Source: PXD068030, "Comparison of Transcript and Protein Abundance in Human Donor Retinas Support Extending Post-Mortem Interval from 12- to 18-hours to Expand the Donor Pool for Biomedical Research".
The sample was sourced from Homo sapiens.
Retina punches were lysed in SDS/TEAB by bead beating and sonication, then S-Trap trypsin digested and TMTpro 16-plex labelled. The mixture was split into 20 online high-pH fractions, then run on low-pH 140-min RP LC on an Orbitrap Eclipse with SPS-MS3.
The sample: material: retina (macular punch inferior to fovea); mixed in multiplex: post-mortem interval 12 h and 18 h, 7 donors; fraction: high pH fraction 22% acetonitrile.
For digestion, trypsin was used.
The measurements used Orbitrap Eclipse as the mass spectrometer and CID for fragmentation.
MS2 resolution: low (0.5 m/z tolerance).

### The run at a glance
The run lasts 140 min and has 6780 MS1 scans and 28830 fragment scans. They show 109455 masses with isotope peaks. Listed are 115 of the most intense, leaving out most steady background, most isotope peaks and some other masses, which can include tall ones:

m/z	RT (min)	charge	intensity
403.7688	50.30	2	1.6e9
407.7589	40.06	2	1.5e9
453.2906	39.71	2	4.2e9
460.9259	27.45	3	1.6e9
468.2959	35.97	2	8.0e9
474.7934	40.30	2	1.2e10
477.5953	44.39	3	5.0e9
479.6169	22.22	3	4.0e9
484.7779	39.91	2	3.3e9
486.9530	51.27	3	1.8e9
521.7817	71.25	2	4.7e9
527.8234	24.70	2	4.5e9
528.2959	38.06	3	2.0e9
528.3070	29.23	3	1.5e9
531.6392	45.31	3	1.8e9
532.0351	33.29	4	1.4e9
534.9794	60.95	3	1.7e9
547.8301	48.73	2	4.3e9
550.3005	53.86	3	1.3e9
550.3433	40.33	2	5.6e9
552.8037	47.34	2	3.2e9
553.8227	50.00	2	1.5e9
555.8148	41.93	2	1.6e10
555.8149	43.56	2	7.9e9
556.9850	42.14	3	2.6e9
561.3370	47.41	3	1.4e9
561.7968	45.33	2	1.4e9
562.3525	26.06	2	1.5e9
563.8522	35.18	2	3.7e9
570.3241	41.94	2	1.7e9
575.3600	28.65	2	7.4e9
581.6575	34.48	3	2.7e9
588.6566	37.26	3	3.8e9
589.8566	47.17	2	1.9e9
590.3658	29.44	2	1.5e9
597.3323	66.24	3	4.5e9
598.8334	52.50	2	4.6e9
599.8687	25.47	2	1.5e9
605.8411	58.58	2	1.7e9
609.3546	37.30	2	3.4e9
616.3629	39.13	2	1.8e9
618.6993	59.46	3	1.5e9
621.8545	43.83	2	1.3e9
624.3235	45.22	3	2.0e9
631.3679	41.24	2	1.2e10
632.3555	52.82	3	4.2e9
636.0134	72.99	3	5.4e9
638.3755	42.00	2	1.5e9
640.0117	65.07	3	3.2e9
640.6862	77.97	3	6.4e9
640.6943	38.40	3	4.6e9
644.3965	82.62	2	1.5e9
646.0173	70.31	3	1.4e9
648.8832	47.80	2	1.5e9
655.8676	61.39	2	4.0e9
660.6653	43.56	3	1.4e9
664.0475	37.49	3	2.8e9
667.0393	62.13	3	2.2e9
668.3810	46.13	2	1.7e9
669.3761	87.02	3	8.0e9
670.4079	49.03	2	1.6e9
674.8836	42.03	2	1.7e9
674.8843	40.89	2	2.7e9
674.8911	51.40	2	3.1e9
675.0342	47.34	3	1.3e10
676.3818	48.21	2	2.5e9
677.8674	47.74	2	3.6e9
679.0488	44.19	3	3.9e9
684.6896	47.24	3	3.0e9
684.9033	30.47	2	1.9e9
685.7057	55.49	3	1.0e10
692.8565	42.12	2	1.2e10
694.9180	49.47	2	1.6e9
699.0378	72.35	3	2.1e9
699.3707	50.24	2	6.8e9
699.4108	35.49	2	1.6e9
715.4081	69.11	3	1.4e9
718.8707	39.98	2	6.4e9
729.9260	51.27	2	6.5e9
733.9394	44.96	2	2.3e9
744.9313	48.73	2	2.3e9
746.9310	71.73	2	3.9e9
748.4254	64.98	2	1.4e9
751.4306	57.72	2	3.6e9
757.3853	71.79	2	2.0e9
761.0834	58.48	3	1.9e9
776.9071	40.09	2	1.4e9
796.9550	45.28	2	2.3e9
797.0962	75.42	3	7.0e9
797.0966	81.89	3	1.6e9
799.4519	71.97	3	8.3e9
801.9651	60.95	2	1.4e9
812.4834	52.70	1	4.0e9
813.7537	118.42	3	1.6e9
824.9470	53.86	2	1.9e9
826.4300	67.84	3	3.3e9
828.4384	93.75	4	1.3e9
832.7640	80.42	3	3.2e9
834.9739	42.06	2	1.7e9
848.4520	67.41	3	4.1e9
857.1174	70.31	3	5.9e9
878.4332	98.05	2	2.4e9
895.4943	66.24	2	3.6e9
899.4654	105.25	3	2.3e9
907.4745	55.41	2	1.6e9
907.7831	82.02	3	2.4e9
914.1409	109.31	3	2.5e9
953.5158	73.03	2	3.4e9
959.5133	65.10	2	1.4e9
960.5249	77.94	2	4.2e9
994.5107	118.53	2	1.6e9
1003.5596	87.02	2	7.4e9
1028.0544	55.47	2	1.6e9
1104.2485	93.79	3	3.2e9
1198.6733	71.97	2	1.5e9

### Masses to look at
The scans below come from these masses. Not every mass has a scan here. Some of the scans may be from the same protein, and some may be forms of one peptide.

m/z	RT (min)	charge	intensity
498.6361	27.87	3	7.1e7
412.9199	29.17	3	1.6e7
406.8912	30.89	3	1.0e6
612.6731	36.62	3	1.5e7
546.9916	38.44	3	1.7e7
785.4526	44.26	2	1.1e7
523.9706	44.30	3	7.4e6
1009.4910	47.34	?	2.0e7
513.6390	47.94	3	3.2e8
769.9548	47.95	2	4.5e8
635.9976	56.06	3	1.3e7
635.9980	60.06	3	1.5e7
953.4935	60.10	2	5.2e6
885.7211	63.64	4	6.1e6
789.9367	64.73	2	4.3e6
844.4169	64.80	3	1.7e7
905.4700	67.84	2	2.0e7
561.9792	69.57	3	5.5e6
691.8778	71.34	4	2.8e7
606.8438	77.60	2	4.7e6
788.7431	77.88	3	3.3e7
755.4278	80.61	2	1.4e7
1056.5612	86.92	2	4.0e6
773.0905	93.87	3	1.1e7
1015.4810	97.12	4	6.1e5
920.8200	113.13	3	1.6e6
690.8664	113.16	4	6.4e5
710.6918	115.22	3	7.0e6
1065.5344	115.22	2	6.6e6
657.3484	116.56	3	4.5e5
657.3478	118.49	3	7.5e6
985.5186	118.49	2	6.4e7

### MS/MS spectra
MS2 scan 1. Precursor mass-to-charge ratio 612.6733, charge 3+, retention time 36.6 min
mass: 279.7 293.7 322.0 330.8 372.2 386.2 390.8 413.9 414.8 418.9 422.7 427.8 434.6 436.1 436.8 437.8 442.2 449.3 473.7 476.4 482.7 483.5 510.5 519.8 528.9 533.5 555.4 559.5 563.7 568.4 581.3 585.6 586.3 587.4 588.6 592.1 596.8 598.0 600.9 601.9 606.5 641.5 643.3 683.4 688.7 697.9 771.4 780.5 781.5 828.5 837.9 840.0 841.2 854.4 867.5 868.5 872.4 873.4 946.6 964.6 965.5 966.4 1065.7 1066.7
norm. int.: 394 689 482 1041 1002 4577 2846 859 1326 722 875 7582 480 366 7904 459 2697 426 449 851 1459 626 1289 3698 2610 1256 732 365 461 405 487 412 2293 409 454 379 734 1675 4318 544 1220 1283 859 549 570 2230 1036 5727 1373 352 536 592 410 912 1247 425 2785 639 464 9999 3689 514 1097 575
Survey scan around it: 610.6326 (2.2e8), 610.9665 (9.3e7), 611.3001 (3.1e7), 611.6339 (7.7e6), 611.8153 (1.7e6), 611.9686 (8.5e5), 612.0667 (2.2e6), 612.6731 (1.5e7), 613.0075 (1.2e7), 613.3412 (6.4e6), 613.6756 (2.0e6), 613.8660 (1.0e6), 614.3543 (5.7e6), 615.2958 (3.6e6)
Possible identities:
* (tmtpro)-GSHGQTPSPGALPLGR: confident
Protein: Synapsin-1 (SYN1, P17600)
Annotated peaks:
| m/z | ion |
|---|---|
| 442.2 | y4 |
| 555.4 | y5 |
| 683.4 | y7 |
| 780.5 | y8 |
| 390.8 | y8²⁺ |
| 867.5 | y9 |
| 964.6 | y10 |
| 482.7 | y10²⁺ |
| 1065.7 | y11 |
| 533.5 | y11²⁺ |
| 449.3 | b2 |
| 586.3 | b3 |
| 293.7 | b3²⁺ |
| 643.3 | b4 |
| 771.4 | b5 |
| 386.2 | b5²⁺ |
| 872.4 | b6 |
| 436.8 | b6²⁺ |
| 528.9 | b8²⁺ |
| 641.5 | b11²⁺ |
| 697.9 | b12²⁺ |
| 946.6 | y10-H2O |
| 854.4 | b6-H2O |
| 519.8 | b8-H2O²⁺ |
| 587.4 | b3+i |
| 781.5 | y8+i |
| 868.5 | y9+i |
| 873.4 | b6+i |
| 965.5 | y10+i |
| 1066.7 | y11+i |

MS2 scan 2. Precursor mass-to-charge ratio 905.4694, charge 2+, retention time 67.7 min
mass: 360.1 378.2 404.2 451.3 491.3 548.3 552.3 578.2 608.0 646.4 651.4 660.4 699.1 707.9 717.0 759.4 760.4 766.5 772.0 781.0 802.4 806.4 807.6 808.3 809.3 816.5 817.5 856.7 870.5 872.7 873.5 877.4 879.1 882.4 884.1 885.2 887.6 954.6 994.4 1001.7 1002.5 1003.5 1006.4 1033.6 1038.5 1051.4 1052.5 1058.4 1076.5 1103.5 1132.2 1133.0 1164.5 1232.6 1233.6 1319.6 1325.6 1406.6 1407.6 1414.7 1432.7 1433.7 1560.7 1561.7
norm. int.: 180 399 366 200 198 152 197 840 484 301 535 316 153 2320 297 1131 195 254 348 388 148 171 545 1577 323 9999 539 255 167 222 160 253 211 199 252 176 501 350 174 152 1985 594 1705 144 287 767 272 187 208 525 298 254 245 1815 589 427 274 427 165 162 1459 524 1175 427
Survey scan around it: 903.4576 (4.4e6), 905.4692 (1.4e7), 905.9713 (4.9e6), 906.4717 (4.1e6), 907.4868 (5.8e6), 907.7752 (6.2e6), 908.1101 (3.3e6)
Possible identities:
* (tmtpro)-VNQIGSVTESLQAC(cam): possible
* (tmtpro)-VNQIGSVTESIQAC(cam): possible
Protein: Alpha-enolase (ENO1, P06733) (or a close relative)
Annotated peaks for the first candidate:
| m/z | ion |
|---|---|
| 378.2 | y3 |
| 491.3 | y4 |
| 578.2 | y5 |
| 808.3 | y7 |
| 1051.4 | y10 |
| 1164.5 | y11 |
| 1406.6 | y13 |
| 404.2 | b1 |
| 646.4 | b3 |
| 759.4 | b4 |
| 816.5 | b5 |
| 1002.5 | b7 |
| 1103.5 | b8 |
| 1232.6 | b9 |
| 1319.6 | b10 |
| 1432.7 | b11 |
| 1560.7 | b12 |
| 360.1 | y3-H2O |
| 1414.7 | b11-H2O |
| 760.4 | b4+i |
| 809.3 | y7+i |
| 817.5 | b5+i |
| 1003.5 | b7+i |
| 1052.5 | y10+i |
| 1233.6 | b9+i |
| 1407.6 | y13+i |
| 1433.7 | b11+i |
| 1561.7 | b12+i |

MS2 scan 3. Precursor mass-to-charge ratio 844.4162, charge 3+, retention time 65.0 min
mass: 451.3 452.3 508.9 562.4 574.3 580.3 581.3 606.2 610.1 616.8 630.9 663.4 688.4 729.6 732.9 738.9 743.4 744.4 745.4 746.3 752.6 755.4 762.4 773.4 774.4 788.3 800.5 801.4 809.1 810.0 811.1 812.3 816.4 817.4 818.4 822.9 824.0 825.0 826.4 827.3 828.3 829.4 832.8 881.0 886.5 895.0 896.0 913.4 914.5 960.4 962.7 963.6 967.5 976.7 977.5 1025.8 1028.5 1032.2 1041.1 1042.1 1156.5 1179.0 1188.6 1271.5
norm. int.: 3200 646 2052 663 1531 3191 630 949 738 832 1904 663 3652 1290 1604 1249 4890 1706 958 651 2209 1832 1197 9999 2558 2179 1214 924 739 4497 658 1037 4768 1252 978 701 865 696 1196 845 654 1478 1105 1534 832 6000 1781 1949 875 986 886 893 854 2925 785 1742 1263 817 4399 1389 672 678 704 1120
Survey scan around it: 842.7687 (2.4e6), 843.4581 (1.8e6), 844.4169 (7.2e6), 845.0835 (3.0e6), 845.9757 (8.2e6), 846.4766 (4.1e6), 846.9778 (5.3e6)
Possible identities:
* (tmtpro)-WN(deam)GHTDMIDQDGLYEK(tmtpro): probable
Protein: Prenylcysteine oxidase 1 (PCYOX1, Q9UHG3)
Annotated peaks:
| m/z | ion |
|---|---|
| 451.3 | y1 |
| 580.3 | y2 |
| 743.4 | y3 |
| 913.4 | y5 |
| 1028.5 | y6 |
| 1156.5 | y7 |
| 1271.5 | y8 |
| 816.4 | y11²⁺ |
| 963.6 | y14²⁺ |
| 606.2 | b2 |
| 663.4 | b3 |
| 508.9 | b6²⁺ |
| 574.3 | b7²⁺ |
| 630.9 | b8²⁺ |
| 688.4 | b9²⁺ |
| 752.6 | b10²⁺ |
| 810.0 | b11²⁺ |
| 895.0 | b13²⁺ |
| 976.7 | b14²⁺ |
| 1041.1 | b15²⁺ |
| 562.4 | y2-H2O |
| 829.4 | b12-H2O²⁺ |
| 967.5 | b14-H2O²⁺ |
| 452.3 | y1+i |
| 581.3 | y2+i |
| 744.4 | y3+i |
| 914.5 | y5+i |

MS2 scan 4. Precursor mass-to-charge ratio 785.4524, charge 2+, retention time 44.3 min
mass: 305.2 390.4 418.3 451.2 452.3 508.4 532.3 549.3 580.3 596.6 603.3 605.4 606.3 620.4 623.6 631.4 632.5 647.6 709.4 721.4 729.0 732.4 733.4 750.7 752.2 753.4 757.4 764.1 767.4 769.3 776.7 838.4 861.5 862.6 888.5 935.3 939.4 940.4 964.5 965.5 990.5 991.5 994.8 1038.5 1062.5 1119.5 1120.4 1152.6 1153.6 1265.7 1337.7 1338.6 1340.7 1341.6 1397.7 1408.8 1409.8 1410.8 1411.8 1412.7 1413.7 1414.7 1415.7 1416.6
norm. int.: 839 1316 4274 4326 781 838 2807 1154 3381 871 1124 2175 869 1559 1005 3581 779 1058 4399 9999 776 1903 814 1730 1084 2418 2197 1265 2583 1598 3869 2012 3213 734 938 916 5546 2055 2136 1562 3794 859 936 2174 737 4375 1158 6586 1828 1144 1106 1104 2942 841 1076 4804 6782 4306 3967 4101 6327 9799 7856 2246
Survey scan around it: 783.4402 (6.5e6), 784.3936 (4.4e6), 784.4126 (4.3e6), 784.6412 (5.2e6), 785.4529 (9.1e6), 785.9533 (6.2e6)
Possible identities:
* (tmtpro)-LNVTEQ(deam)EK(tmtpro): confident
Protein: Alpha-enolase (ENO1, P06733)
Annotated peaks:
| m/z | ion |
|---|---|
| 451.2 | y1 |
| 580.3 | y2 |
| 709.4 | y3 |
| 838.4 | y4 |
| 939.4 | y5 |
| 1038.5 | y6 |
| 1152.6 | y7 |
| 418.3 | b1 |
| 532.3 | b2 |
| 631.4 | b3 |
| 732.4 | b4 |
| 861.5 | b5 |
| 990.5 | b6 |
| 1119.5 | b7 |
| 390.4 | a1 |
| 603.3 | a3 |
| 776.7 | precursor-H2O²⁺ |
| 452.3 | y1+i |
| 632.5 | b3+i |
| 733.4 | b4+i |
| 862.6 | b5+i |
| 940.4 | y5+i |
| 991.5 | b6+i |
| 1120.4 | b7+i |
| 1153.6 | y7+i |

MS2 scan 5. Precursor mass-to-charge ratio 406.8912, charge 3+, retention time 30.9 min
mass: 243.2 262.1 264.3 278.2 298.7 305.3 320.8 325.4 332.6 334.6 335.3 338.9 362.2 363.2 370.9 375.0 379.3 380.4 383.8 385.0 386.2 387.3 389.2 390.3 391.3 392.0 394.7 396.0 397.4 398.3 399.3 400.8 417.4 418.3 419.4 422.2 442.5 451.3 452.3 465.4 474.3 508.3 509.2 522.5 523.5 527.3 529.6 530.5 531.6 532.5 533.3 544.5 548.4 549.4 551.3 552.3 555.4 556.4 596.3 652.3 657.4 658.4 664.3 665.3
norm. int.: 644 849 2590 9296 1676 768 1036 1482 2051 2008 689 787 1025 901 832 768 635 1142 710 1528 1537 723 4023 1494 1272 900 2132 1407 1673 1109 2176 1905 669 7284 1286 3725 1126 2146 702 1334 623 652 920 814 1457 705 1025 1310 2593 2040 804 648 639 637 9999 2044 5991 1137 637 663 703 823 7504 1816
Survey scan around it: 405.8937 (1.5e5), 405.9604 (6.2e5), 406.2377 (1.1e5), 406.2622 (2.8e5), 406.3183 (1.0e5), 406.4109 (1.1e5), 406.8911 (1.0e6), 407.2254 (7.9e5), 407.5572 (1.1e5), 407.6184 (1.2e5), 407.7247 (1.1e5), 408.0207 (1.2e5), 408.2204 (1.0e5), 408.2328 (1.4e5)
Possible identities:
* (tmtpro)-LHLEC(cam)SR: confident
Protein: Origin recognition complex subunit 3 (ORC3, Q9UBD5)
Annotated peaks:
| m/z | ion |
|---|---|
| 262.1 | y2 |
| 422.2 | y3 |
| 551.3 | y4 |
| 664.3 | y5 |
| 332.6 | y5²⁺ |
| 418.3 | b1 |
| 555.4 | b2 |
| 278.2 | b2²⁺ |
| 399.3 | b4²⁺ |
| 527.3 | a2 |
| 419.4 | b1+i |
| 552.3 | y4+i |
| 556.4 | b2+i |
| 665.3 | y5+i |

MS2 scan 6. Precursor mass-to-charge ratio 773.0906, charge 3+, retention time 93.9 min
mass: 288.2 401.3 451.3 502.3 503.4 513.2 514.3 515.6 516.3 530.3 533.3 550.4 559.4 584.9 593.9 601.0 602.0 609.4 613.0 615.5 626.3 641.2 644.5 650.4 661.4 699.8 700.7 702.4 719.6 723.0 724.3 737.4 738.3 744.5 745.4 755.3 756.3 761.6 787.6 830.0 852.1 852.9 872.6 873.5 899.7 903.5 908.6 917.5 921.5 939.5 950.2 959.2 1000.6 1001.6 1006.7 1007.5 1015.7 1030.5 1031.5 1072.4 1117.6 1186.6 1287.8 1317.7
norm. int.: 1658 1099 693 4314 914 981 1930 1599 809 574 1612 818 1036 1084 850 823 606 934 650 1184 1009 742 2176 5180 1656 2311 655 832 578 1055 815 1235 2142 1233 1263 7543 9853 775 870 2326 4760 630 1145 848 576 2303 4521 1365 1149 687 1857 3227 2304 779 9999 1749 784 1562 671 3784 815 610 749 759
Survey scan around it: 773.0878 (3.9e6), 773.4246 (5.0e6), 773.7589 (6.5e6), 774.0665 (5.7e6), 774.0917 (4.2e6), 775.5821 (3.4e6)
Possible identities:
* (tmtpro)-LDPGDDISSLQQEITILR: confident
Protein: Mitogen-activated protein kinase kinase kinase kinase 2 (MAP4K2, Q12851)
Annotated peaks:
| m/z | ion |
|---|---|
| 288.2 | y2 |
| 401.3 | y3 |
| 502.3 | y4 |
| 615.5 | y5 |
| 744.5 | y6 |
| 872.6 | y7 |
| 1000.6 | y8 |
| 601.0 | y10²⁺ |
| 1287.8 | y11 |
| 644.5 | y11²⁺ |
| 533.3 | b2 |
| 917.5 | b6 |
| 1030.5 | b7 |
| 1117.6 | b8 |
| 1317.7 | b10 |
| 787.6 | b12²⁺ |
| 852.1 | b13²⁺ |
| 908.6 | b14²⁺ |
| 959.2 | b15²⁺ |
| 1015.7 | b16²⁺ |
| 1072.4 | b17²⁺ |
| 1186.6 | b9-H2O |
| 593.9 | b9-H2O²⁺ |
| 650.4 | b10-H2O²⁺ |
| 1006.7 | b16-H2O²⁺ |
| 950.2 | b15-H2O²⁺ or y17²⁺ |
| 503.4 | y4+i |
| 1001.6 | y8+i |
| 1031.5 | b7+i |

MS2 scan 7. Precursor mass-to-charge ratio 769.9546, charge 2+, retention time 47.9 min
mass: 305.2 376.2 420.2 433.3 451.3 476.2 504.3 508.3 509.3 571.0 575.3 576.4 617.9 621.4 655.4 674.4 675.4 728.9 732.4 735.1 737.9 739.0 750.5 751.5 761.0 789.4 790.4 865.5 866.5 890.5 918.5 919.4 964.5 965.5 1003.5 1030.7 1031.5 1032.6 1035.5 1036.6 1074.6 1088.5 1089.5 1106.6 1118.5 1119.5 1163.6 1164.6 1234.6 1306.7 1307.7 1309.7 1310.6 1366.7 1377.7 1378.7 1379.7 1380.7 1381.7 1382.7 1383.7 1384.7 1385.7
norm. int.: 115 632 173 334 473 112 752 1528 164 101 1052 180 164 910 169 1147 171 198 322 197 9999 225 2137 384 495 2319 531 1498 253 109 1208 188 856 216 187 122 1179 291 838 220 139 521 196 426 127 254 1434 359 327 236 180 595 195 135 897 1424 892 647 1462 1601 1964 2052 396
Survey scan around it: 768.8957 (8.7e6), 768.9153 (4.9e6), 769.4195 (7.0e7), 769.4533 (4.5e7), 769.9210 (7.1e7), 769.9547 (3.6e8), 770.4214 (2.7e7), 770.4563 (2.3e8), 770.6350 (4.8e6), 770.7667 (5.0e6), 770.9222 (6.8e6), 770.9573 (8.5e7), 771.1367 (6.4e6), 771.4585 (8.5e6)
Possible identities:
* (tmtpro)-AGAAVDELGK(tmtpro): confident
Protein: Phosphatidylethanolamine-binding protein 1 (PEBP1, P30086)
Annotated peaks:
| m/z | ion |
|---|---|
| 451.3 | y1 |
| 508.3 | y2 |
| 621.4 | y3 |
| 750.5 | y4 |
| 865.5 | y5 |
| 964.5 | y6 |
| 1035.5 | y7 |
| 1106.6 | y8 |
| 1163.6 | y9 |
| 376.2 | b1 |
| 504.3 | b3 |
| 575.3 | b4 |
| 674.4 | b5 |
| 789.4 | b6 |
| 918.5 | b7 |
| 1031.5 | b8 |
| 1088.5 | b9 |
| 732.4 | y4-H2O |
| 476.2 | a3 |
| 761.0 | precursor-H2O²⁺ |
| 509.3 | y2+i |
| 576.4 | b4+i |
| 675.4 | b5+i |
| 751.5 | y4+i |
| 790.4 | b6+i |
| 866.5 | y5+i |
| 919.4 | b7+i |
| 965.5 | y6+i |
| 1032.6 | b8+i |
| 1036.6 | y7+i |
| 1089.5 | b9+i |
| 1164.6 | y9+i |

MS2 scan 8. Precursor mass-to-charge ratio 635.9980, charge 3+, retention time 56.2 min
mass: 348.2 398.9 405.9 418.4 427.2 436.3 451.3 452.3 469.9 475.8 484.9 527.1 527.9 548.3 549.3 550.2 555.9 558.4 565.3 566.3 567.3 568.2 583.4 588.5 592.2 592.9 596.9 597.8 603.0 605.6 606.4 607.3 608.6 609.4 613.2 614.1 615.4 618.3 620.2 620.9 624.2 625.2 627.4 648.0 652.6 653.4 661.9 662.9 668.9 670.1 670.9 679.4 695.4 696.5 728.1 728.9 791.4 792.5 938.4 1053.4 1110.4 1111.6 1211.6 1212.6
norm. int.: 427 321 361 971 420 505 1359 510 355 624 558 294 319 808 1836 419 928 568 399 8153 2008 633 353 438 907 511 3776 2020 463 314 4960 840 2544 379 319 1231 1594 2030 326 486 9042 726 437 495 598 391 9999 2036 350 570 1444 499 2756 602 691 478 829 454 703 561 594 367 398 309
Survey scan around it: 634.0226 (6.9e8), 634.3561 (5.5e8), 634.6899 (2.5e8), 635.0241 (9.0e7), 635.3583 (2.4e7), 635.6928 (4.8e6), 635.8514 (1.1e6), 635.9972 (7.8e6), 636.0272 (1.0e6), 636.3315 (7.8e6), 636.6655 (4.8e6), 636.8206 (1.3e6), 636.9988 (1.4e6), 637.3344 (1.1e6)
Possible identities:
* (tmtpro)-LMIEM(ox)DGTEN(deam)K(tmtpro): confident
Protein: Alpha-enolase (ENO1, P06733)
Annotated peaks:
| m/z | ion |
|---|---|
| 451.3 | y1 |
| 566.3 | y2 |
| 695.4 | y3 |
| 427.2 | y5²⁺ |
| 484.9 | y6²⁺ |
| 558.4 | y7²⁺ |
| 679.4 | y9²⁺ |
| 791.4 | b4 |
| 938.4 | b5 |
| 469.9 | b5²⁺ |
| 1053.4 | b6 |
| 1110.4 | b7 |
| 555.9 | b7²⁺ |
| 1211.6 | b8 |
| 606.4 | b8²⁺ |
| 670.9 | b9²⁺ |
| 548.3 | y2-H2O |
| 661.9 | b9-H2O²⁺ |
| 418.4 | b1 or y5-H2O²⁺ |
| 549.3 | b2 or y2-NH3 |
| 452.3 | y1+i |
| 567.3 | y2+i |
| 696.5 | y3+i |
| 792.5 | b4+i |
| 1111.6 | b7+i |
| 1212.6 | b8+i |

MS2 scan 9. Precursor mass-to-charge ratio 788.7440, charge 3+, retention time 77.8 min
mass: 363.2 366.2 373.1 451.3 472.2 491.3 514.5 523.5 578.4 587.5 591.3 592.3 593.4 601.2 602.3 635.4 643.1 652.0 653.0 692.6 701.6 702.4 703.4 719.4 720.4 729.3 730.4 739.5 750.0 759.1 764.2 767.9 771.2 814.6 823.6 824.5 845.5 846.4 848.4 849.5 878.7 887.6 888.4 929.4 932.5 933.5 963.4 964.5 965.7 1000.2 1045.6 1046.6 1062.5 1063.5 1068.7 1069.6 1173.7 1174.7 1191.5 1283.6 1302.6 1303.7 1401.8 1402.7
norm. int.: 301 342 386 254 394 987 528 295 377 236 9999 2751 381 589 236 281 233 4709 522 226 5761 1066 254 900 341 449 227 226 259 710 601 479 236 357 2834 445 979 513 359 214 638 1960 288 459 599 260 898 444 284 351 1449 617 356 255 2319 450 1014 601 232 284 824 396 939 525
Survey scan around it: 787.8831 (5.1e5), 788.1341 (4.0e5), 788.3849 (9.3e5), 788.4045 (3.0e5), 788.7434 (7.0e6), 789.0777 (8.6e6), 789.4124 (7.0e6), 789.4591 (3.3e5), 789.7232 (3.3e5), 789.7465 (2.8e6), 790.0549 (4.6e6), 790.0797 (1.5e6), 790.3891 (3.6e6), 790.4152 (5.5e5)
Possible identities:
* (tmtpro)-WSGPLSLQEVDEQPQHPL: confident
Protein: Phosphatidylethanolamine-binding protein 1 (PEBP1, P30086)
Annotated peaks:
| m/z | ion |
|---|---|
| 366.2 | y3 |
| 591.3 | y5 |
| 719.4 | y6 |
| 848.4 | y7 |
| 963.4 | y8 |
| 1062.5 | y9 |
| 1191.5 | y10 |
| 491.3 | b1 |
| 578.4 | b2 |
| 635.4 | b3 |
| 845.5 | b5 |
| 932.5 | b6 |
| 1045.6 | b7 |
| 1173.7 | b8 |
| 652.0 | b9²⁺ |
| 1401.8 | b10 |
| 701.6 | b10²⁺ |
| 759.1 | b11²⁺ |
| 823.6 | b12²⁺ |
| 887.6 | b13²⁺ |
| 1068.7 | b16²⁺ |
| 1302.6 | b9 or y11-NH3 |
| 592.3 | y5+i |
| 720.4 | y6+i |
| 846.4 | b5+i |
| 849.5 | y7+i |
| 933.5 | b6+i |
| 964.5 | y8+i |
| 1046.6 | b7+i |
| 1063.5 | y9+i |
| 1174.7 | b8+i |
| 1402.7 | b10+i |

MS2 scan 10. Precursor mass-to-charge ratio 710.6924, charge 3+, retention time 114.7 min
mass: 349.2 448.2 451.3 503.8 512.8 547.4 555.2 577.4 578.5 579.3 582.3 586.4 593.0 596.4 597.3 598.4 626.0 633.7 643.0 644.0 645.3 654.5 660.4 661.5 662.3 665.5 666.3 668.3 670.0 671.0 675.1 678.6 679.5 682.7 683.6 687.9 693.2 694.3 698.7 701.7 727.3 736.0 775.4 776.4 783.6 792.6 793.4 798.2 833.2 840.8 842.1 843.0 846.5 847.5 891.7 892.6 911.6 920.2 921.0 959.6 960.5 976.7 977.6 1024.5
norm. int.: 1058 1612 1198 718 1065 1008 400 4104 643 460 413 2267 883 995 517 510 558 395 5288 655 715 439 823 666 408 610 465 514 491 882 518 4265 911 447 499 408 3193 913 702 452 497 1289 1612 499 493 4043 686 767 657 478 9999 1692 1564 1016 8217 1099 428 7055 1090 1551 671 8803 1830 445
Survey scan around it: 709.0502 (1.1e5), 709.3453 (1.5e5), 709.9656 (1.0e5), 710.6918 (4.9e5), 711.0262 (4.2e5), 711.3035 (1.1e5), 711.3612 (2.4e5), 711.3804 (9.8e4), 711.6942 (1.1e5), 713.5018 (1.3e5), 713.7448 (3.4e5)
Possible identities:
* (tmtpro)-SGETEDTFIADLVVGLC(cam): probable
Protein: Alpha-enolase (ENO1, P06733) (or a close relative)
Annotated peaks:
| m/z | ion |
|---|---|
| 349.2 | y3 |
| 448.2 | y4 |
| 547.4 | y5 |
| 660.4 | y6 |
| 775.4 | y7 |
| 846.5 | y8 |
| 959.6 | y9 |
| 1024.5 | b7 |
| 512.8 | b7²⁺ |
| 586.4 | b8²⁺ |
| 643.0 | b9²⁺ |
| 678.6 | b10²⁺ |
| 736.0 | b11²⁺ |
| 792.6 | b12²⁺ |
| 842.1 | b13²⁺ |
| 891.7 | b14²⁺ |
| 920.2 | b15²⁺ |
| 976.7 | b16²⁺ |
| 577.4 | b8-H2O²⁺ |
| 776.4 | y7+i |
| 847.5 | y8+i |
| 960.5 | y9+i |

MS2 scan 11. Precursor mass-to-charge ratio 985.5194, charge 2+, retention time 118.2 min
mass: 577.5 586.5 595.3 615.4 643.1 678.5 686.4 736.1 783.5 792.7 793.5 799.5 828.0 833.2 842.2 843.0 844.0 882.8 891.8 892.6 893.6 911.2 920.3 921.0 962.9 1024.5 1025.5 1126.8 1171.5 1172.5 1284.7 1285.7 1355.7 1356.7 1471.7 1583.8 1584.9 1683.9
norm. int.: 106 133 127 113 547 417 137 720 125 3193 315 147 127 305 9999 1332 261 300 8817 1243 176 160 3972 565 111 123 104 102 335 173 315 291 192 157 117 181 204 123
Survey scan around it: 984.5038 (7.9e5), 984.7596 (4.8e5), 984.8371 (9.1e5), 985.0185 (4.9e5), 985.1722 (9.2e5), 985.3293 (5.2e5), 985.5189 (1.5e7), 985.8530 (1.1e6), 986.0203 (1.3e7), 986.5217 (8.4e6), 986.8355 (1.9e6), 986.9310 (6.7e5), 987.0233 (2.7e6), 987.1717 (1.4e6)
Compared with scan 10, the neutral mass is about 160.03 Da lighter. Recurring here: that scan's b7. Shifted by that mass: scan 10's y7 to 615.4 (y6 here), y8 to 686.4 (y7 here).
Possible identities:
* (tmtpro)-SGETEDTFIADLVVGL: probable
Protein: Alpha-enolase (ENO1, P06733) (or a close relative)
Annotated peaks:
| m/z | ion |
|---|---|
| 615.4 | y6 |
| 686.4 | y7 |
| 1024.5 | b7 |
| 1171.5 | b8 |
| 1284.7 | b9 |
| 1355.7 | b10 |
| 1583.8 | b12 |
| 1172.5 | b8+i |
| 1285.7 | b9+i |
| 1356.7 | b10+i |
| 1584.9 | b12+i |

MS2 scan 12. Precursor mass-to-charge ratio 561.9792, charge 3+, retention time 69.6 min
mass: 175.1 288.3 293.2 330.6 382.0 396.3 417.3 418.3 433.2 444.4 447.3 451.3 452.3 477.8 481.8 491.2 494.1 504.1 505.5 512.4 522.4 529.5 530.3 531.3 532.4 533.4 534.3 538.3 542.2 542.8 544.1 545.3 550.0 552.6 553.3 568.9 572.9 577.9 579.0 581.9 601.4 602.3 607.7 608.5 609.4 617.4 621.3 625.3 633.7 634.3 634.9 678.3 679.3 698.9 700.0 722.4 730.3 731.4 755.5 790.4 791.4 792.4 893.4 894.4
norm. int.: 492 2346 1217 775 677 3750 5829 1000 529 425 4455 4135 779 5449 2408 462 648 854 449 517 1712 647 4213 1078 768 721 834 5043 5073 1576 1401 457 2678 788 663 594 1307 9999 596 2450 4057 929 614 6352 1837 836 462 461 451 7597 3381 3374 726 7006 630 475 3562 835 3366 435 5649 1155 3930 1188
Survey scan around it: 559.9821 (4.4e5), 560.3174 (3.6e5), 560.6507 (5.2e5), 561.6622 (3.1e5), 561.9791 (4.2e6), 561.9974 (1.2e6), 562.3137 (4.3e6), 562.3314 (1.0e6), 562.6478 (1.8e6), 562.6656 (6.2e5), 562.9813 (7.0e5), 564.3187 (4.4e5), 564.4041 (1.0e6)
Possible identities:
* (tmtpro)-GASTGIYEALELR: confident
Protein: Alpha-enolase (ENO1, P06733) (or a close relative)
Annotated peaks:
| m/z | ion |
|---|---|
| 175.1 | y1 |
| 288.3 | y2 |
| 417.3 | y3 |
| 530.3 | y4 |
| 601.4 | y5 |
| 730.3 | y6 |
| 893.4 | y7 |
| 447.3 | y7²⁺ |
| 504.1 | y8²⁺ |
| 433.2 | b2 |
| 621.3 | b4 |
| 678.3 | b5 |
| 791.4 | b6 |
| 396.3 | b6²⁺ |
| 477.8 | b7²⁺ |
| 542.2 | b8²⁺ |
| 577.9 | b9²⁺ |
| 634.3 | b10²⁺ |
| 698.9 | b11²⁺ |
| 755.5 | b12²⁺ |
| 617.4 | y11-H2O²⁺ |
| 568.9 | b9-H2O²⁺ |
| 625.3 | b10-H2O²⁺ |
| 418.3 | y3+i |
| 531.3 | y4+i |
| 602.3 | y5+i |
| 679.3 | b5+i |
| 731.4 | y6+i |
| 792.4 | b6+i |
| 894.4 | y7+i |

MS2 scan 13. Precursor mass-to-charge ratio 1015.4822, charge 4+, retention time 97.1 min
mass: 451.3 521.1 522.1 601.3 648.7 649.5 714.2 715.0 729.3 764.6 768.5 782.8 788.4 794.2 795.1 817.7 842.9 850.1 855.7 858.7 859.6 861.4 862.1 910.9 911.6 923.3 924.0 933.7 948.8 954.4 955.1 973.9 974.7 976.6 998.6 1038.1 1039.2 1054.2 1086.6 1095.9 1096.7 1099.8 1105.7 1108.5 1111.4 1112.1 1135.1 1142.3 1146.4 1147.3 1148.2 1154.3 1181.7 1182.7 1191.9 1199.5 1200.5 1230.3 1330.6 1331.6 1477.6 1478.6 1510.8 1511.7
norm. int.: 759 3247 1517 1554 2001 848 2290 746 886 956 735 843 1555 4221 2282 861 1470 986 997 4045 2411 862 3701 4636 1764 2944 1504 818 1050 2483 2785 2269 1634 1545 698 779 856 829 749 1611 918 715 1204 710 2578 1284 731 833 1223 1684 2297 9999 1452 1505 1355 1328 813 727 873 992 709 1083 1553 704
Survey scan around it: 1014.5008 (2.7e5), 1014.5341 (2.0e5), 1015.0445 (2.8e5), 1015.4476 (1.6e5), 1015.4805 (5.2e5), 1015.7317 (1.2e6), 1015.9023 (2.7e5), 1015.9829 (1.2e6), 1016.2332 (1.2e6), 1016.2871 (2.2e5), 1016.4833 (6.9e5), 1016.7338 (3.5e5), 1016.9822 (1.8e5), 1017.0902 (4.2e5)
Possible identities:
* NEEDIGAGDQGLMFGYATDETEEC(cam)MPLTIVLAHK(tmtpro): confident
Protein: S-adenosylmethionine synthase isoform type-2 (MAT2A, P31153)
Annotated peaks:
| m/z | ion |
|---|---|
| 451.3 | y1 |
| 648.7 | y9²⁺ |
| 714.2 | y10²⁺ |
| 794.2 | y11²⁺ |
| 858.7 | y12²⁺ |
| 923.3 | y13²⁺ |
| 1038.1 | y15²⁺ |
| 1095.9 | y16²⁺ |
| 1146.4 | y17²⁺ |
| 764.6 | y17³⁺ |
| 788.4 | y18³⁺ |
| 910.9 | y21³⁺ |
| 954.4 | y22³⁺ |
| 601.3 | b5 |
| 729.3 | b7 |
| 1199.5 | b12 |
| 1330.6 | b13 |
| 1477.6 | b14 |
| 1181.7 | y18²⁺ or y8-NH3 |
| 1200.5 | b12+i |

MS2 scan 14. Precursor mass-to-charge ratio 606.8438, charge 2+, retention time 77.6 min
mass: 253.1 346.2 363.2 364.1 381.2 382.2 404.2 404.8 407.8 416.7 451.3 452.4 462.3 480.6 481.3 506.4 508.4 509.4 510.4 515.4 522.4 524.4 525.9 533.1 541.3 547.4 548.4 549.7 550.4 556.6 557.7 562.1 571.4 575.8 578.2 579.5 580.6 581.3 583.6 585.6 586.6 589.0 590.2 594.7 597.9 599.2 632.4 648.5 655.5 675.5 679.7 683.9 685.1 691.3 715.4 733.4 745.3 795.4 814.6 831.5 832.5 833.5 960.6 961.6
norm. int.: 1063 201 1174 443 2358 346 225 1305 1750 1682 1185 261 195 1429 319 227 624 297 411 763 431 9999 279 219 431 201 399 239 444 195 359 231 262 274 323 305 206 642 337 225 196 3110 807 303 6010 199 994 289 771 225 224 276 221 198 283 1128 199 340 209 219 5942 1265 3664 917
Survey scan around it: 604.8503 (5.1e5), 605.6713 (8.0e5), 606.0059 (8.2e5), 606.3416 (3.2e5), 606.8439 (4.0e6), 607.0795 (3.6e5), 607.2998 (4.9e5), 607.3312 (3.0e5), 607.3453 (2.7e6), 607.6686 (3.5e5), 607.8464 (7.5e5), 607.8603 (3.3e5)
Possible identities:
* (tmtpro)-LDVTVQSF: confident
Protein: Protein FAM98A (FAM98A, Q8NCA5) (or a close relative)
Annotated peaks:
| m/z | ion |
|---|---|
| 253.1 | y2 |
| 381.2 | y3 |
| 581.3 | y5 |
| 795.4 | y7 |
| 632.4 | b3 |
| 733.4 | b4 |
| 832.5 | b5 |
| 960.6 | b6 |
| 363.2 | y3-H2O |
| 462.3 | y4-H2O |
| 515.4 | b2-H2O |
| 715.4 | b4-H2O |
| 814.6 | b5-H2O |
| 597.9 | precursor-H2O²⁺ |
| 382.2 | y3+i |
| 833.5 | b5+i |
| 961.6 | b6+i |

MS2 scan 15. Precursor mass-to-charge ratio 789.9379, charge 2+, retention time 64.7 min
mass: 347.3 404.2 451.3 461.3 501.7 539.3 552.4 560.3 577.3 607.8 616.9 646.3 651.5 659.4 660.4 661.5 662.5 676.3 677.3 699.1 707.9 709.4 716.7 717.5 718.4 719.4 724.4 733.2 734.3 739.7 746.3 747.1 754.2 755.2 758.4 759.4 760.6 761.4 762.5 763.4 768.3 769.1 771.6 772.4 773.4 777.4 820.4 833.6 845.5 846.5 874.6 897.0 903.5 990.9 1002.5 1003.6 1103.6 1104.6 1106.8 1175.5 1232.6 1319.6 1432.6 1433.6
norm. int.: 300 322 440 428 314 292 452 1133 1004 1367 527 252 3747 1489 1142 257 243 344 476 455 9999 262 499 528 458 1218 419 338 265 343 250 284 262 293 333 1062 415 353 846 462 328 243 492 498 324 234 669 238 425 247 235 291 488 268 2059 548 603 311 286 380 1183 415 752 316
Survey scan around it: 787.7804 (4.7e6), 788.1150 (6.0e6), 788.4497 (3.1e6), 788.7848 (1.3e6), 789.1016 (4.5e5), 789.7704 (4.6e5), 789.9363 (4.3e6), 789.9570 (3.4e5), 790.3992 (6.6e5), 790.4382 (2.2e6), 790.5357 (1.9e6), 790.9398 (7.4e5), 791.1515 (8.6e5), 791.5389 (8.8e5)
Possible identities:
* (tmtpro)-VNQIGSVTESLQ: possible
* (tmtpro)-VNQIGSVTESIQ: possible
Protein: Alpha-enolase (ENO1, P06733) (or a close relative)
Annotated peaks for the first candidate:
| m/z | ion |
|---|---|
| 347.3 | y3 |
| 577.3 | y5 |
| 676.3 | y6 |
| 820.4 | y8 |
| 1175.5 | y11 |
| 404.2 | b1 |
| 646.3 | b3 |
| 759.4 | b4 |
| 903.5 | b6 |
| 1002.5 | b7 |
| 1103.6 | b8 |
| 1232.6 | b9 |
| 1319.6 | b10 |
| 1432.6 | b11 |
| 560.3 | y5-NH3 |
| 659.4 | y6-NH3 |
| 746.3 | y7-NH3 |
| 760.6 | b4+i |
| 1003.6 | b7+i |
| 1104.6 | b8+i |
| 1433.6 | b11+i |

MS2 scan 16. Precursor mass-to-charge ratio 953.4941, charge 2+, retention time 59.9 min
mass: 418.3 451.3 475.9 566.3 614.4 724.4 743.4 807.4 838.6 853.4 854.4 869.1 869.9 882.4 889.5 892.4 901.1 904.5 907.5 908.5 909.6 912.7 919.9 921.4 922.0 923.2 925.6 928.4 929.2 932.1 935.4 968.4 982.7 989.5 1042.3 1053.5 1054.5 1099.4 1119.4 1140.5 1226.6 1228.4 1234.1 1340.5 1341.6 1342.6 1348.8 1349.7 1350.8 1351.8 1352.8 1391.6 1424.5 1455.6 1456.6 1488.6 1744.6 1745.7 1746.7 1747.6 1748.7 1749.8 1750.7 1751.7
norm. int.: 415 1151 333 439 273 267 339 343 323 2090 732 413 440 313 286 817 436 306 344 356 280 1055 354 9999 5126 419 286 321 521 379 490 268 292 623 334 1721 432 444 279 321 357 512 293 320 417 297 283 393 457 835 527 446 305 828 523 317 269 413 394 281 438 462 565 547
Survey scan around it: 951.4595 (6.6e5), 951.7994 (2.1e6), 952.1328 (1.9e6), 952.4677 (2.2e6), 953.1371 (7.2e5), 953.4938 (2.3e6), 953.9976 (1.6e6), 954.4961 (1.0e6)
Same neutral mass as scan 8, at another charge, but 4 min later. A modification may sit on another residue here, which would move the fragments between the two sites. The peaks in common include scan 8's b6, y1 and y2.
Possible identities:
* (tmtpro)-LM(ox)IEMDGTEN(deam)K(tmtpro): confident
Protein: Alpha-enolase (ENO1, P06733)
Annotated peaks:
| m/z | ion |
|---|---|
| 451.3 | y1 |
| 566.3 | y2 |
| 853.4 | y5 |
| 968.4 | y6 |
| 1099.4 | y7 |
| 1228.4 | y8 |
| 1341.6 | y9 |
| 1488.6 | y10 |
| 418.3 | b1 |
| 807.4 | b4 |
| 1053.5 | b6 |
| 1340.5 | b9 |
| 1455.6 | b10 |
| 921.4 | b5-NH3 |
| 854.4 | y5+i |
| 1054.5 | b6+i |
| 1342.6 | y9+i |
| 1456.6 | b10+i |

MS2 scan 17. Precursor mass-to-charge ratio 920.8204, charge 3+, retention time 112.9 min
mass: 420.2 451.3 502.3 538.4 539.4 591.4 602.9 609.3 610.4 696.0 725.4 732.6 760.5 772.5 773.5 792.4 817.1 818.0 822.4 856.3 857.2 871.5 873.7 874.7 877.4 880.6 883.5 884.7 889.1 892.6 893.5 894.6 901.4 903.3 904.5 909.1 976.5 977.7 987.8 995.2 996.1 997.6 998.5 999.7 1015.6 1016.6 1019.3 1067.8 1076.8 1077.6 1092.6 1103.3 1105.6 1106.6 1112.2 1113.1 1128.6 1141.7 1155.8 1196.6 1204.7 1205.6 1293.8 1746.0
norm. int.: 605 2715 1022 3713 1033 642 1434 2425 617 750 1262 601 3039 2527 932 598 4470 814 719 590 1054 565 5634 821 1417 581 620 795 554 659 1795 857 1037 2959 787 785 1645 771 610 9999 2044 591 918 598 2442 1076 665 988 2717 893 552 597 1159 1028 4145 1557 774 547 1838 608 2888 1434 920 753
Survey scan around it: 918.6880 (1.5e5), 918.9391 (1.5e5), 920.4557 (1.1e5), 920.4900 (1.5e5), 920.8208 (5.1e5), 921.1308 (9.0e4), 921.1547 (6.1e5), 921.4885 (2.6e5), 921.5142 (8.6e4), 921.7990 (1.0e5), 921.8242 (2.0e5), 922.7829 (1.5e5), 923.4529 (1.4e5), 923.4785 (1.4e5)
Possible identities:
* (tmtpro)-N(deam)SEQIVEVGEELINEYASK(tmtpro): probable
Protein: ER membrane protein complex subunit 2 (EMC2, Q15006)
Annotated peaks:
| m/z | ion |
|---|---|
| 451.3 | y1 |
| 538.4 | y2 |
| 609.3 | y3 |
| 772.5 | y4 |
| 901.4 | y5 |
| 1015.6 | y6 |
| 1128.6 | y7 |
| 420.2 | b1 |
| 877.4 | b5 |
| 976.5 | b6 |
| 1105.6 | b7 |
| 1204.7 | b8 |
| 602.9 | b8²⁺ |
| 696.0 | b10²⁺ |
| 760.5 | b11²⁺ |
| 817.1 | b12²⁺ |
| 1746.0 | b13 |
| 873.7 | b13²⁺ |
| 995.2 | b15²⁺ |
| 1076.8 | b16²⁺ |
| 1112.2 | b17²⁺ |
| 1155.8 | b18²⁺ |
| 591.4 | y3-H2O |
| 883.5 | y5-H2O |
| 997.6 | y6-H2O |
| 998.5 | y6-NH3 |
| 1067.8 | b16-H2O²⁺ |
| 1103.3 | b17-H2O²⁺ |
| 539.4 | y2+i |
| 610.4 | y3+i |
| 773.5 | y4+i |
| 977.7 | b6+i |
| 999.7 | y6-NH3+i |
| 1016.6 | y6+i |
| 1106.6 | b7+i |
| 1205.6 | b8+i |

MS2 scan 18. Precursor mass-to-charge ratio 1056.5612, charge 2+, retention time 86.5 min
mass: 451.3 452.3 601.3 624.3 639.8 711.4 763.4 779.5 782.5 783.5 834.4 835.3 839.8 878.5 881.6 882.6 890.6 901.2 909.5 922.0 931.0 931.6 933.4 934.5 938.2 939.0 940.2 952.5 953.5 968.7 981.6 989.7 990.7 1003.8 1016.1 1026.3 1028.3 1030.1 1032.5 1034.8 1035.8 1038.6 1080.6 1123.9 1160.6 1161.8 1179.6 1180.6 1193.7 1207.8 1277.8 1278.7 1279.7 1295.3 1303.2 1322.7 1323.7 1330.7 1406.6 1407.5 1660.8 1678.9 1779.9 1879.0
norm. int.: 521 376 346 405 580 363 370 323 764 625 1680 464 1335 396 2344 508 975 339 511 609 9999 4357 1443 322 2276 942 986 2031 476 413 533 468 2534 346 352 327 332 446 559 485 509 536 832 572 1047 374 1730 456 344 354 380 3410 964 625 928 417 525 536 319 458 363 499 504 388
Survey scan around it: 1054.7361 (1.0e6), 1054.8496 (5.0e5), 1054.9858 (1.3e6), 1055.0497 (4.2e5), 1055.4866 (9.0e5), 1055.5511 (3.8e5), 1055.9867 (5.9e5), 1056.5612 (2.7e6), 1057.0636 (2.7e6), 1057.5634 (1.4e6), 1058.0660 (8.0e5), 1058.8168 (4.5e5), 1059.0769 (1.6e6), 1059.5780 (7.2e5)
Possible identities:
* (tmtpro)-FTASAGIQVVGDDLTVTN: confident
Protein: Alpha-enolase (ENO1, P06733)
Annotated peaks:
| m/z | ion |
|---|---|
| 834.4 | y8 |
| 933.4 | y9 |
| 1032.5 | y10 |
| 1160.6 | y11 |
| 1330.7 | y13 |
| 452.3 | b1 |
| 624.3 | b3 |
| 711.4 | b4 |
| 782.5 | b5 |
| 952.5 | b7 |
| 1080.6 | b8 |
| 1179.6 | b9 |
| 1278.7 | b10 |
| 1678.9 | b14 |
| 1779.9 | b15 |
| 1879.0 | b16 |
| 835.3 | y8+i |
| 953.5 | b7+i |
| 1180.6 | b9+i |
| 1279.7 | b10+i |

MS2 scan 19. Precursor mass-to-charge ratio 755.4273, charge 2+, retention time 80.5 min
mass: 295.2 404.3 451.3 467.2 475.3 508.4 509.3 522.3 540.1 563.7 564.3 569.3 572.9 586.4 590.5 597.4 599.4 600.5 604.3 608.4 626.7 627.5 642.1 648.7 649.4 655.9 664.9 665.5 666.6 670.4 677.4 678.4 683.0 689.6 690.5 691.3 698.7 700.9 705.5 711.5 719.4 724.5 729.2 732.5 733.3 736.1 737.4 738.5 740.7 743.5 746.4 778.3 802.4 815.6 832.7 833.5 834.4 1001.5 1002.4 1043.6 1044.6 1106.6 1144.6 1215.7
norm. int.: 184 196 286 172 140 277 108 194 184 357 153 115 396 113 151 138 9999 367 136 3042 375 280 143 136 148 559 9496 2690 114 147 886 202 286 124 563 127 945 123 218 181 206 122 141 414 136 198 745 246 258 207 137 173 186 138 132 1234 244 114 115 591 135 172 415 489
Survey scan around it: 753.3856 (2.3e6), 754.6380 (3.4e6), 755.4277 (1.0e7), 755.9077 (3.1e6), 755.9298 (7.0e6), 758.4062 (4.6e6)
Possible identities:
* (tmtpro)-VAEQTPLTALY: probable
Protein: Aldehyde dehydrogenase, mitochondrial (ALDH2, P05091)
Annotated peaks:
| m/z | ion |
|---|---|
| 677.4 | y6 |
| 732.5 | b4 |
| 833.5 | b5 |
| 1043.6 | b7 |
| 1144.6 | b8 |
| 1215.7 | b9 |
| 678.4 | y6+i |
| 733.3 | b4+i |
| 834.4 | b5+i |
| 1044.6 | b7+i |

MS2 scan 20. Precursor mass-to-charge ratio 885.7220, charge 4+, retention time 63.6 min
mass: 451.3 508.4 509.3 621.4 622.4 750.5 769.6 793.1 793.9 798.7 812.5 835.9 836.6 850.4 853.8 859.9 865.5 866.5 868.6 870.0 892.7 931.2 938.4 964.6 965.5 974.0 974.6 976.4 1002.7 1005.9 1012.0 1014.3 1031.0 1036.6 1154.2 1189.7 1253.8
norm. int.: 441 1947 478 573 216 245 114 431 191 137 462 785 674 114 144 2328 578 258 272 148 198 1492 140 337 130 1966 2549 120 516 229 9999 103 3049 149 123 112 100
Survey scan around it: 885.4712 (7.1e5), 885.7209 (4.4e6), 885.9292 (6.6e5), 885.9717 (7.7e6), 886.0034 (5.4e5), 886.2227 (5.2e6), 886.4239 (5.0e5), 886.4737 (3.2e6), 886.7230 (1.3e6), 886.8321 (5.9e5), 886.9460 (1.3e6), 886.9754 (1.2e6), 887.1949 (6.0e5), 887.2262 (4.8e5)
Relative to scan 7, this peptide measures about 2000.96 Da heavier. The peaks in common include scan 7's y1, y2, y3, y4, y5 and y6.
Possible identities:
* (tmtpro)-SLQEVDEQPQHPLHVTYAGAAVDELGK(tmtpro): confident
Protein: Phosphatidylethanolamine-binding protein 1 (PEBP1, P30086)
Annotated peaks:
| m/z | ion |
|---|---|
| 451.3 | y1 |
| 508.4 | y2 |
| 621.4 | y3 |
| 750.5 | y4 |
| 865.5 | y5 |
| 964.6 | y6 |
| 931.2 | b23³⁺ |
| 974.0 | b24³⁺ |
| 859.9 | b21³⁺ or y14-NH3²⁺ |
| 509.3 | y2+i |
| 622.4 | y3+i |
| 866.5 | y5+i |
| 965.5 | y6+i |

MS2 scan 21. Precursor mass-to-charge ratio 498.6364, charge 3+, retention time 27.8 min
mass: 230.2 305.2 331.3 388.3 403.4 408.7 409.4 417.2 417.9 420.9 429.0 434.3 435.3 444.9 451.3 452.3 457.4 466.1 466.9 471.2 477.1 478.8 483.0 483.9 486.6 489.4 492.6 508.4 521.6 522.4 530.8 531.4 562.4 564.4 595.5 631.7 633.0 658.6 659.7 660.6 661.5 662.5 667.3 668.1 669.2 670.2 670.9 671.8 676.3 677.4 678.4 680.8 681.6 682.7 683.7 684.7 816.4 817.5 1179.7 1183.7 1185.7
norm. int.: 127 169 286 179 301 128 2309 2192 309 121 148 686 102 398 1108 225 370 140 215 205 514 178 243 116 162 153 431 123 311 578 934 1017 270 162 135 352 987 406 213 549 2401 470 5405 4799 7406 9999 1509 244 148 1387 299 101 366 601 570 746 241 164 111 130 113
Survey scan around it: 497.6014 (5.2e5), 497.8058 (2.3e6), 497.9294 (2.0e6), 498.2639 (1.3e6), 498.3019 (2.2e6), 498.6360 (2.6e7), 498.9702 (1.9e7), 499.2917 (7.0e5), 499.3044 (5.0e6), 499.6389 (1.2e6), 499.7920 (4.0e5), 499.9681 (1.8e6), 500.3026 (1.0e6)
Possible identities:
* (tmtpro)-EQDRPLK(tmtpro): confident
Protein: Phosphatidylethanolamine-binding protein 1 (PEBP1, P30086)
Annotated peaks:
| m/z | ion |
|---|---|
| 451.3 | y1 |
| 661.5 | y3 |
| 331.3 | y3²⁺ |
| 409.4 | y4²⁺ |
| 466.9 | y5²⁺ |
| 530.8 | y6²⁺ |
| 562.4 | b2 |
| 677.4 | b3 |
| 417.2 | b4²⁺ |
| 816.4 | b4-NH3 |
| 452.3 | y1+i |
| 662.5 | y3+i |
| 678.4 | b3+i |

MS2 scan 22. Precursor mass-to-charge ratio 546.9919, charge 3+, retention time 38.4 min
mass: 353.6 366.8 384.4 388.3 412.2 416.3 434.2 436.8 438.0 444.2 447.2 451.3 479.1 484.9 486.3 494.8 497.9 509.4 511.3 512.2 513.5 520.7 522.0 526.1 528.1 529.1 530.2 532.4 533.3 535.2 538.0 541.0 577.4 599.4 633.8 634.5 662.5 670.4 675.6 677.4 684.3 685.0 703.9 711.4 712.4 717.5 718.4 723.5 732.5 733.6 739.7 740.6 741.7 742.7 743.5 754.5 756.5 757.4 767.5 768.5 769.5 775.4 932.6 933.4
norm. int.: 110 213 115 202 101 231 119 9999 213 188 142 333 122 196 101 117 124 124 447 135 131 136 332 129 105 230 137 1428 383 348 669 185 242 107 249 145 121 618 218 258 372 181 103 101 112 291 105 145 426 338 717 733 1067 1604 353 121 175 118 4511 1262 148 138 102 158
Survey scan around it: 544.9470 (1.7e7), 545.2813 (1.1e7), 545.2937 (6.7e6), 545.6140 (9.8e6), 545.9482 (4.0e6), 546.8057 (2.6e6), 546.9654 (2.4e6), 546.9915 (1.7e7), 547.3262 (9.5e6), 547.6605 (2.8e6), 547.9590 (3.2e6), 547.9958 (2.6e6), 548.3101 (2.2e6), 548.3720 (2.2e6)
Possible identities:
* (tmtpro)-RPQADPALLTPR: confident
Protein: Translation initiation factor IF-2, mitochondrial (MTIF2, P46199)
Annotated peaks:
| m/z | ion |
|---|---|
| 670.4 | y6 |
| 767.5 | y7 |
| 436.8 | b5²⁺ |
| 577.4 | b8²⁺ |
| 633.8 | b9²⁺ |
| 532.4 | y10-H2O²⁺ |
| 768.5 | y7+i |

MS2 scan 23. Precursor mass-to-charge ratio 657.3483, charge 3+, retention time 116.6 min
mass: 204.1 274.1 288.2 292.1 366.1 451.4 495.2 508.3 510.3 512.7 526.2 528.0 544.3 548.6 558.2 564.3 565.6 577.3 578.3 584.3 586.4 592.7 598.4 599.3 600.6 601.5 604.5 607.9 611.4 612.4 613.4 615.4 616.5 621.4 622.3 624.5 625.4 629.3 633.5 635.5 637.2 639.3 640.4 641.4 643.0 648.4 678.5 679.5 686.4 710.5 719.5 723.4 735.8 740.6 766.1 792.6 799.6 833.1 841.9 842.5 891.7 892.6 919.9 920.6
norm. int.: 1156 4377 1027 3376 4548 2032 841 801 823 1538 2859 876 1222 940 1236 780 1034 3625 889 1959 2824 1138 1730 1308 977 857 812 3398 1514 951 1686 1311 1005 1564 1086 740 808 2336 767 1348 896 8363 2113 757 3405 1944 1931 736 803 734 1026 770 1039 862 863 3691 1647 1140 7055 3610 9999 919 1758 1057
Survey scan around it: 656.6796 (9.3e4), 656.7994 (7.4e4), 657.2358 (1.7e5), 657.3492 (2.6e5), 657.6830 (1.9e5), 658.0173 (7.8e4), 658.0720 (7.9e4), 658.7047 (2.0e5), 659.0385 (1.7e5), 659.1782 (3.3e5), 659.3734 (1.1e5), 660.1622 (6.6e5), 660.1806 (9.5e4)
Against scan 10, this peptide measures about 160.03 Da lighter. Recurring here: that scan's b8²⁺, b9²⁺, b10²⁺, b11²⁺, b12²⁺, b13²⁺, b14²⁺ and b15²⁺. Moved by the same mass: that scan's y4 to 288.2 (y3 here), y7 to 615.4 (y6 here), y8 to 686.4 (y7 here), y9 to 799.6 (y8 here).
Possible identities:
* (tmtpro)-SGETEDTFIADLVVGL: probable
Protein: Alpha-enolase (ENO1, P06733) (or a close relative)
Annotated peaks:
| m/z | ion |
|---|---|
| 288.2 | y3 |
| 615.4 | y6 |
| 686.4 | y7 |
| 799.6 | y8 |
| 586.4 | b8²⁺ |
| 643.0 | b9²⁺ |
| 678.5 | b10²⁺ |
| 735.8 | b11²⁺ |
| 792.6 | b12²⁺ |
| 841.9 | b13²⁺ |
| 891.7 | b14²⁺ |
| 919.9 | b15²⁺ |
| 577.3 | b8-H2O²⁺ |
| 833.1 | b13-H2O²⁺ |

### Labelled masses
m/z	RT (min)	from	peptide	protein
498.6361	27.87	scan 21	(tmtpro)-EQDRPLK(tmtpro)	PEBP1
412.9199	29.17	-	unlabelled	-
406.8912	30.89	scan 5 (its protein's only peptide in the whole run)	(tmtpro)-LHLEC(cam)SR	ORC3 (rests on one peptide)
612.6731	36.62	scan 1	(tmtpro)-GSHGQTPSPGALPLGR	SYN1
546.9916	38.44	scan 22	(tmtpro)-RPQADPALLTPR	MTIF2
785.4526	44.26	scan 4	(tmtpro)-LNVTEQ(deam)EK(tmtpro)	ENO1
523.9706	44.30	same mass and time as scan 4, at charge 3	(tmtpro)-LNVTEQ(deam)EK(tmtpro)	ENO1
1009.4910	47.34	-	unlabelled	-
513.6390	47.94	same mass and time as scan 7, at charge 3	(tmtpro)-AGAAVDELGK(tmtpro)	PEBP1
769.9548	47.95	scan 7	(tmtpro)-AGAAVDELGK(tmtpro)	PEBP1
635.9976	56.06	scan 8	(tmtpro)-LMIEM(ox)DGTEN(deam)K(tmtpro)	ENO1
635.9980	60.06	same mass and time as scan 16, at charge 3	(tmtpro)-LM(ox)IEMDGTEN(deam)K(tmtpro)	ENO1
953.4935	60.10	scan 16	(tmtpro)-LM(ox)IEMDGTEN(deam)K(tmtpro)	ENO1
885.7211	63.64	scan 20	(tmtpro)-SLQEVDEQPQHPLHVTYAGAAVDELGK(tmtpro)	PEBP1
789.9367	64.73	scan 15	(tmtpro)-VNQIGSVTESLQ (I or L uncertain)	ENO1 (or a close relative)
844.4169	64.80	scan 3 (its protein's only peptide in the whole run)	(tmtpro)-WN(deam)GHTDMIDQDGLYEK(tmtpro)	PCYOX1 (rests on one peptide)
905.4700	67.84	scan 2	(tmtpro)-VNQIGSVTESLQAC(cam) (I or L uncertain)	ENO1 (or a close relative)
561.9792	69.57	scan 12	(tmtpro)-GASTGIYEALELR	ENO1 (or a close relative)
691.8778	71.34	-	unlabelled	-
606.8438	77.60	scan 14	(tmtpro)-LDVTVQSF	FAM98A (or a close relative)
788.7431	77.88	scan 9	(tmtpro)-WSGPLSLQEVDEQPQHPL	PEBP1
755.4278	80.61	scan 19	(tmtpro)-VAEQTPLTALY	ALDH2
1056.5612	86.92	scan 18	(tmtpro)-FTASAGIQVVGDDLTVTN	ENO1
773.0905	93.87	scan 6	(tmtpro)-LDPGDDISSLQQEITILR	MAP4K2
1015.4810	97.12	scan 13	NEEDIGAGDQGLMFGYATDETEEC(cam)MPLTIVLAHK(tmtpro)	MAT2A
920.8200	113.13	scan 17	(tmtpro)-N(deam)SEQIVEVGEELINEYASK(tmtpro)	EMC2
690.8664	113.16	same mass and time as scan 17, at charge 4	(tmtpro)-N(deam)SEQIVEVGEELINEYASK(tmtpro)	EMC2
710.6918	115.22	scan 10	(tmtpro)-SGETEDTFIADLVVGLC(cam)	ENO1 (or a close relative)
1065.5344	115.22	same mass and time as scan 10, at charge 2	(tmtpro)-SGETEDTFIADLVVGLC(cam)	ENO1 (or a close relative)
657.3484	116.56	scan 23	(tmtpro)-SGETEDTFIADLVVGL	ENO1 (or a close relative)
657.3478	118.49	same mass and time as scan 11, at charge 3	(tmtpro)-SGETEDTFIADLVVGL	ENO1 (or a close relative)
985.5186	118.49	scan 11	(tmtpro)-SGETEDTFIADLVVGL	ENO1 (or a close relative)

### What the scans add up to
- Scans 2, 4, 8, 10, 11, 12, 15, 16, 18 and 23: 8 peptides of Alpha-enolase (ENO1, P06733). These scans cover residues 38-50, 82-89, 93-103, 307-324, 344-357 and 373-389 of its 434 residues. 5 of the peptides could also come from a close relative.
- Scans 7, 9, 20 and 21: 4 peptides of Phosphatidylethanolamine-binding protein 1 (PEBP1, P30086). These scans cover residues 8-39 and 126-132 of its 187 residues.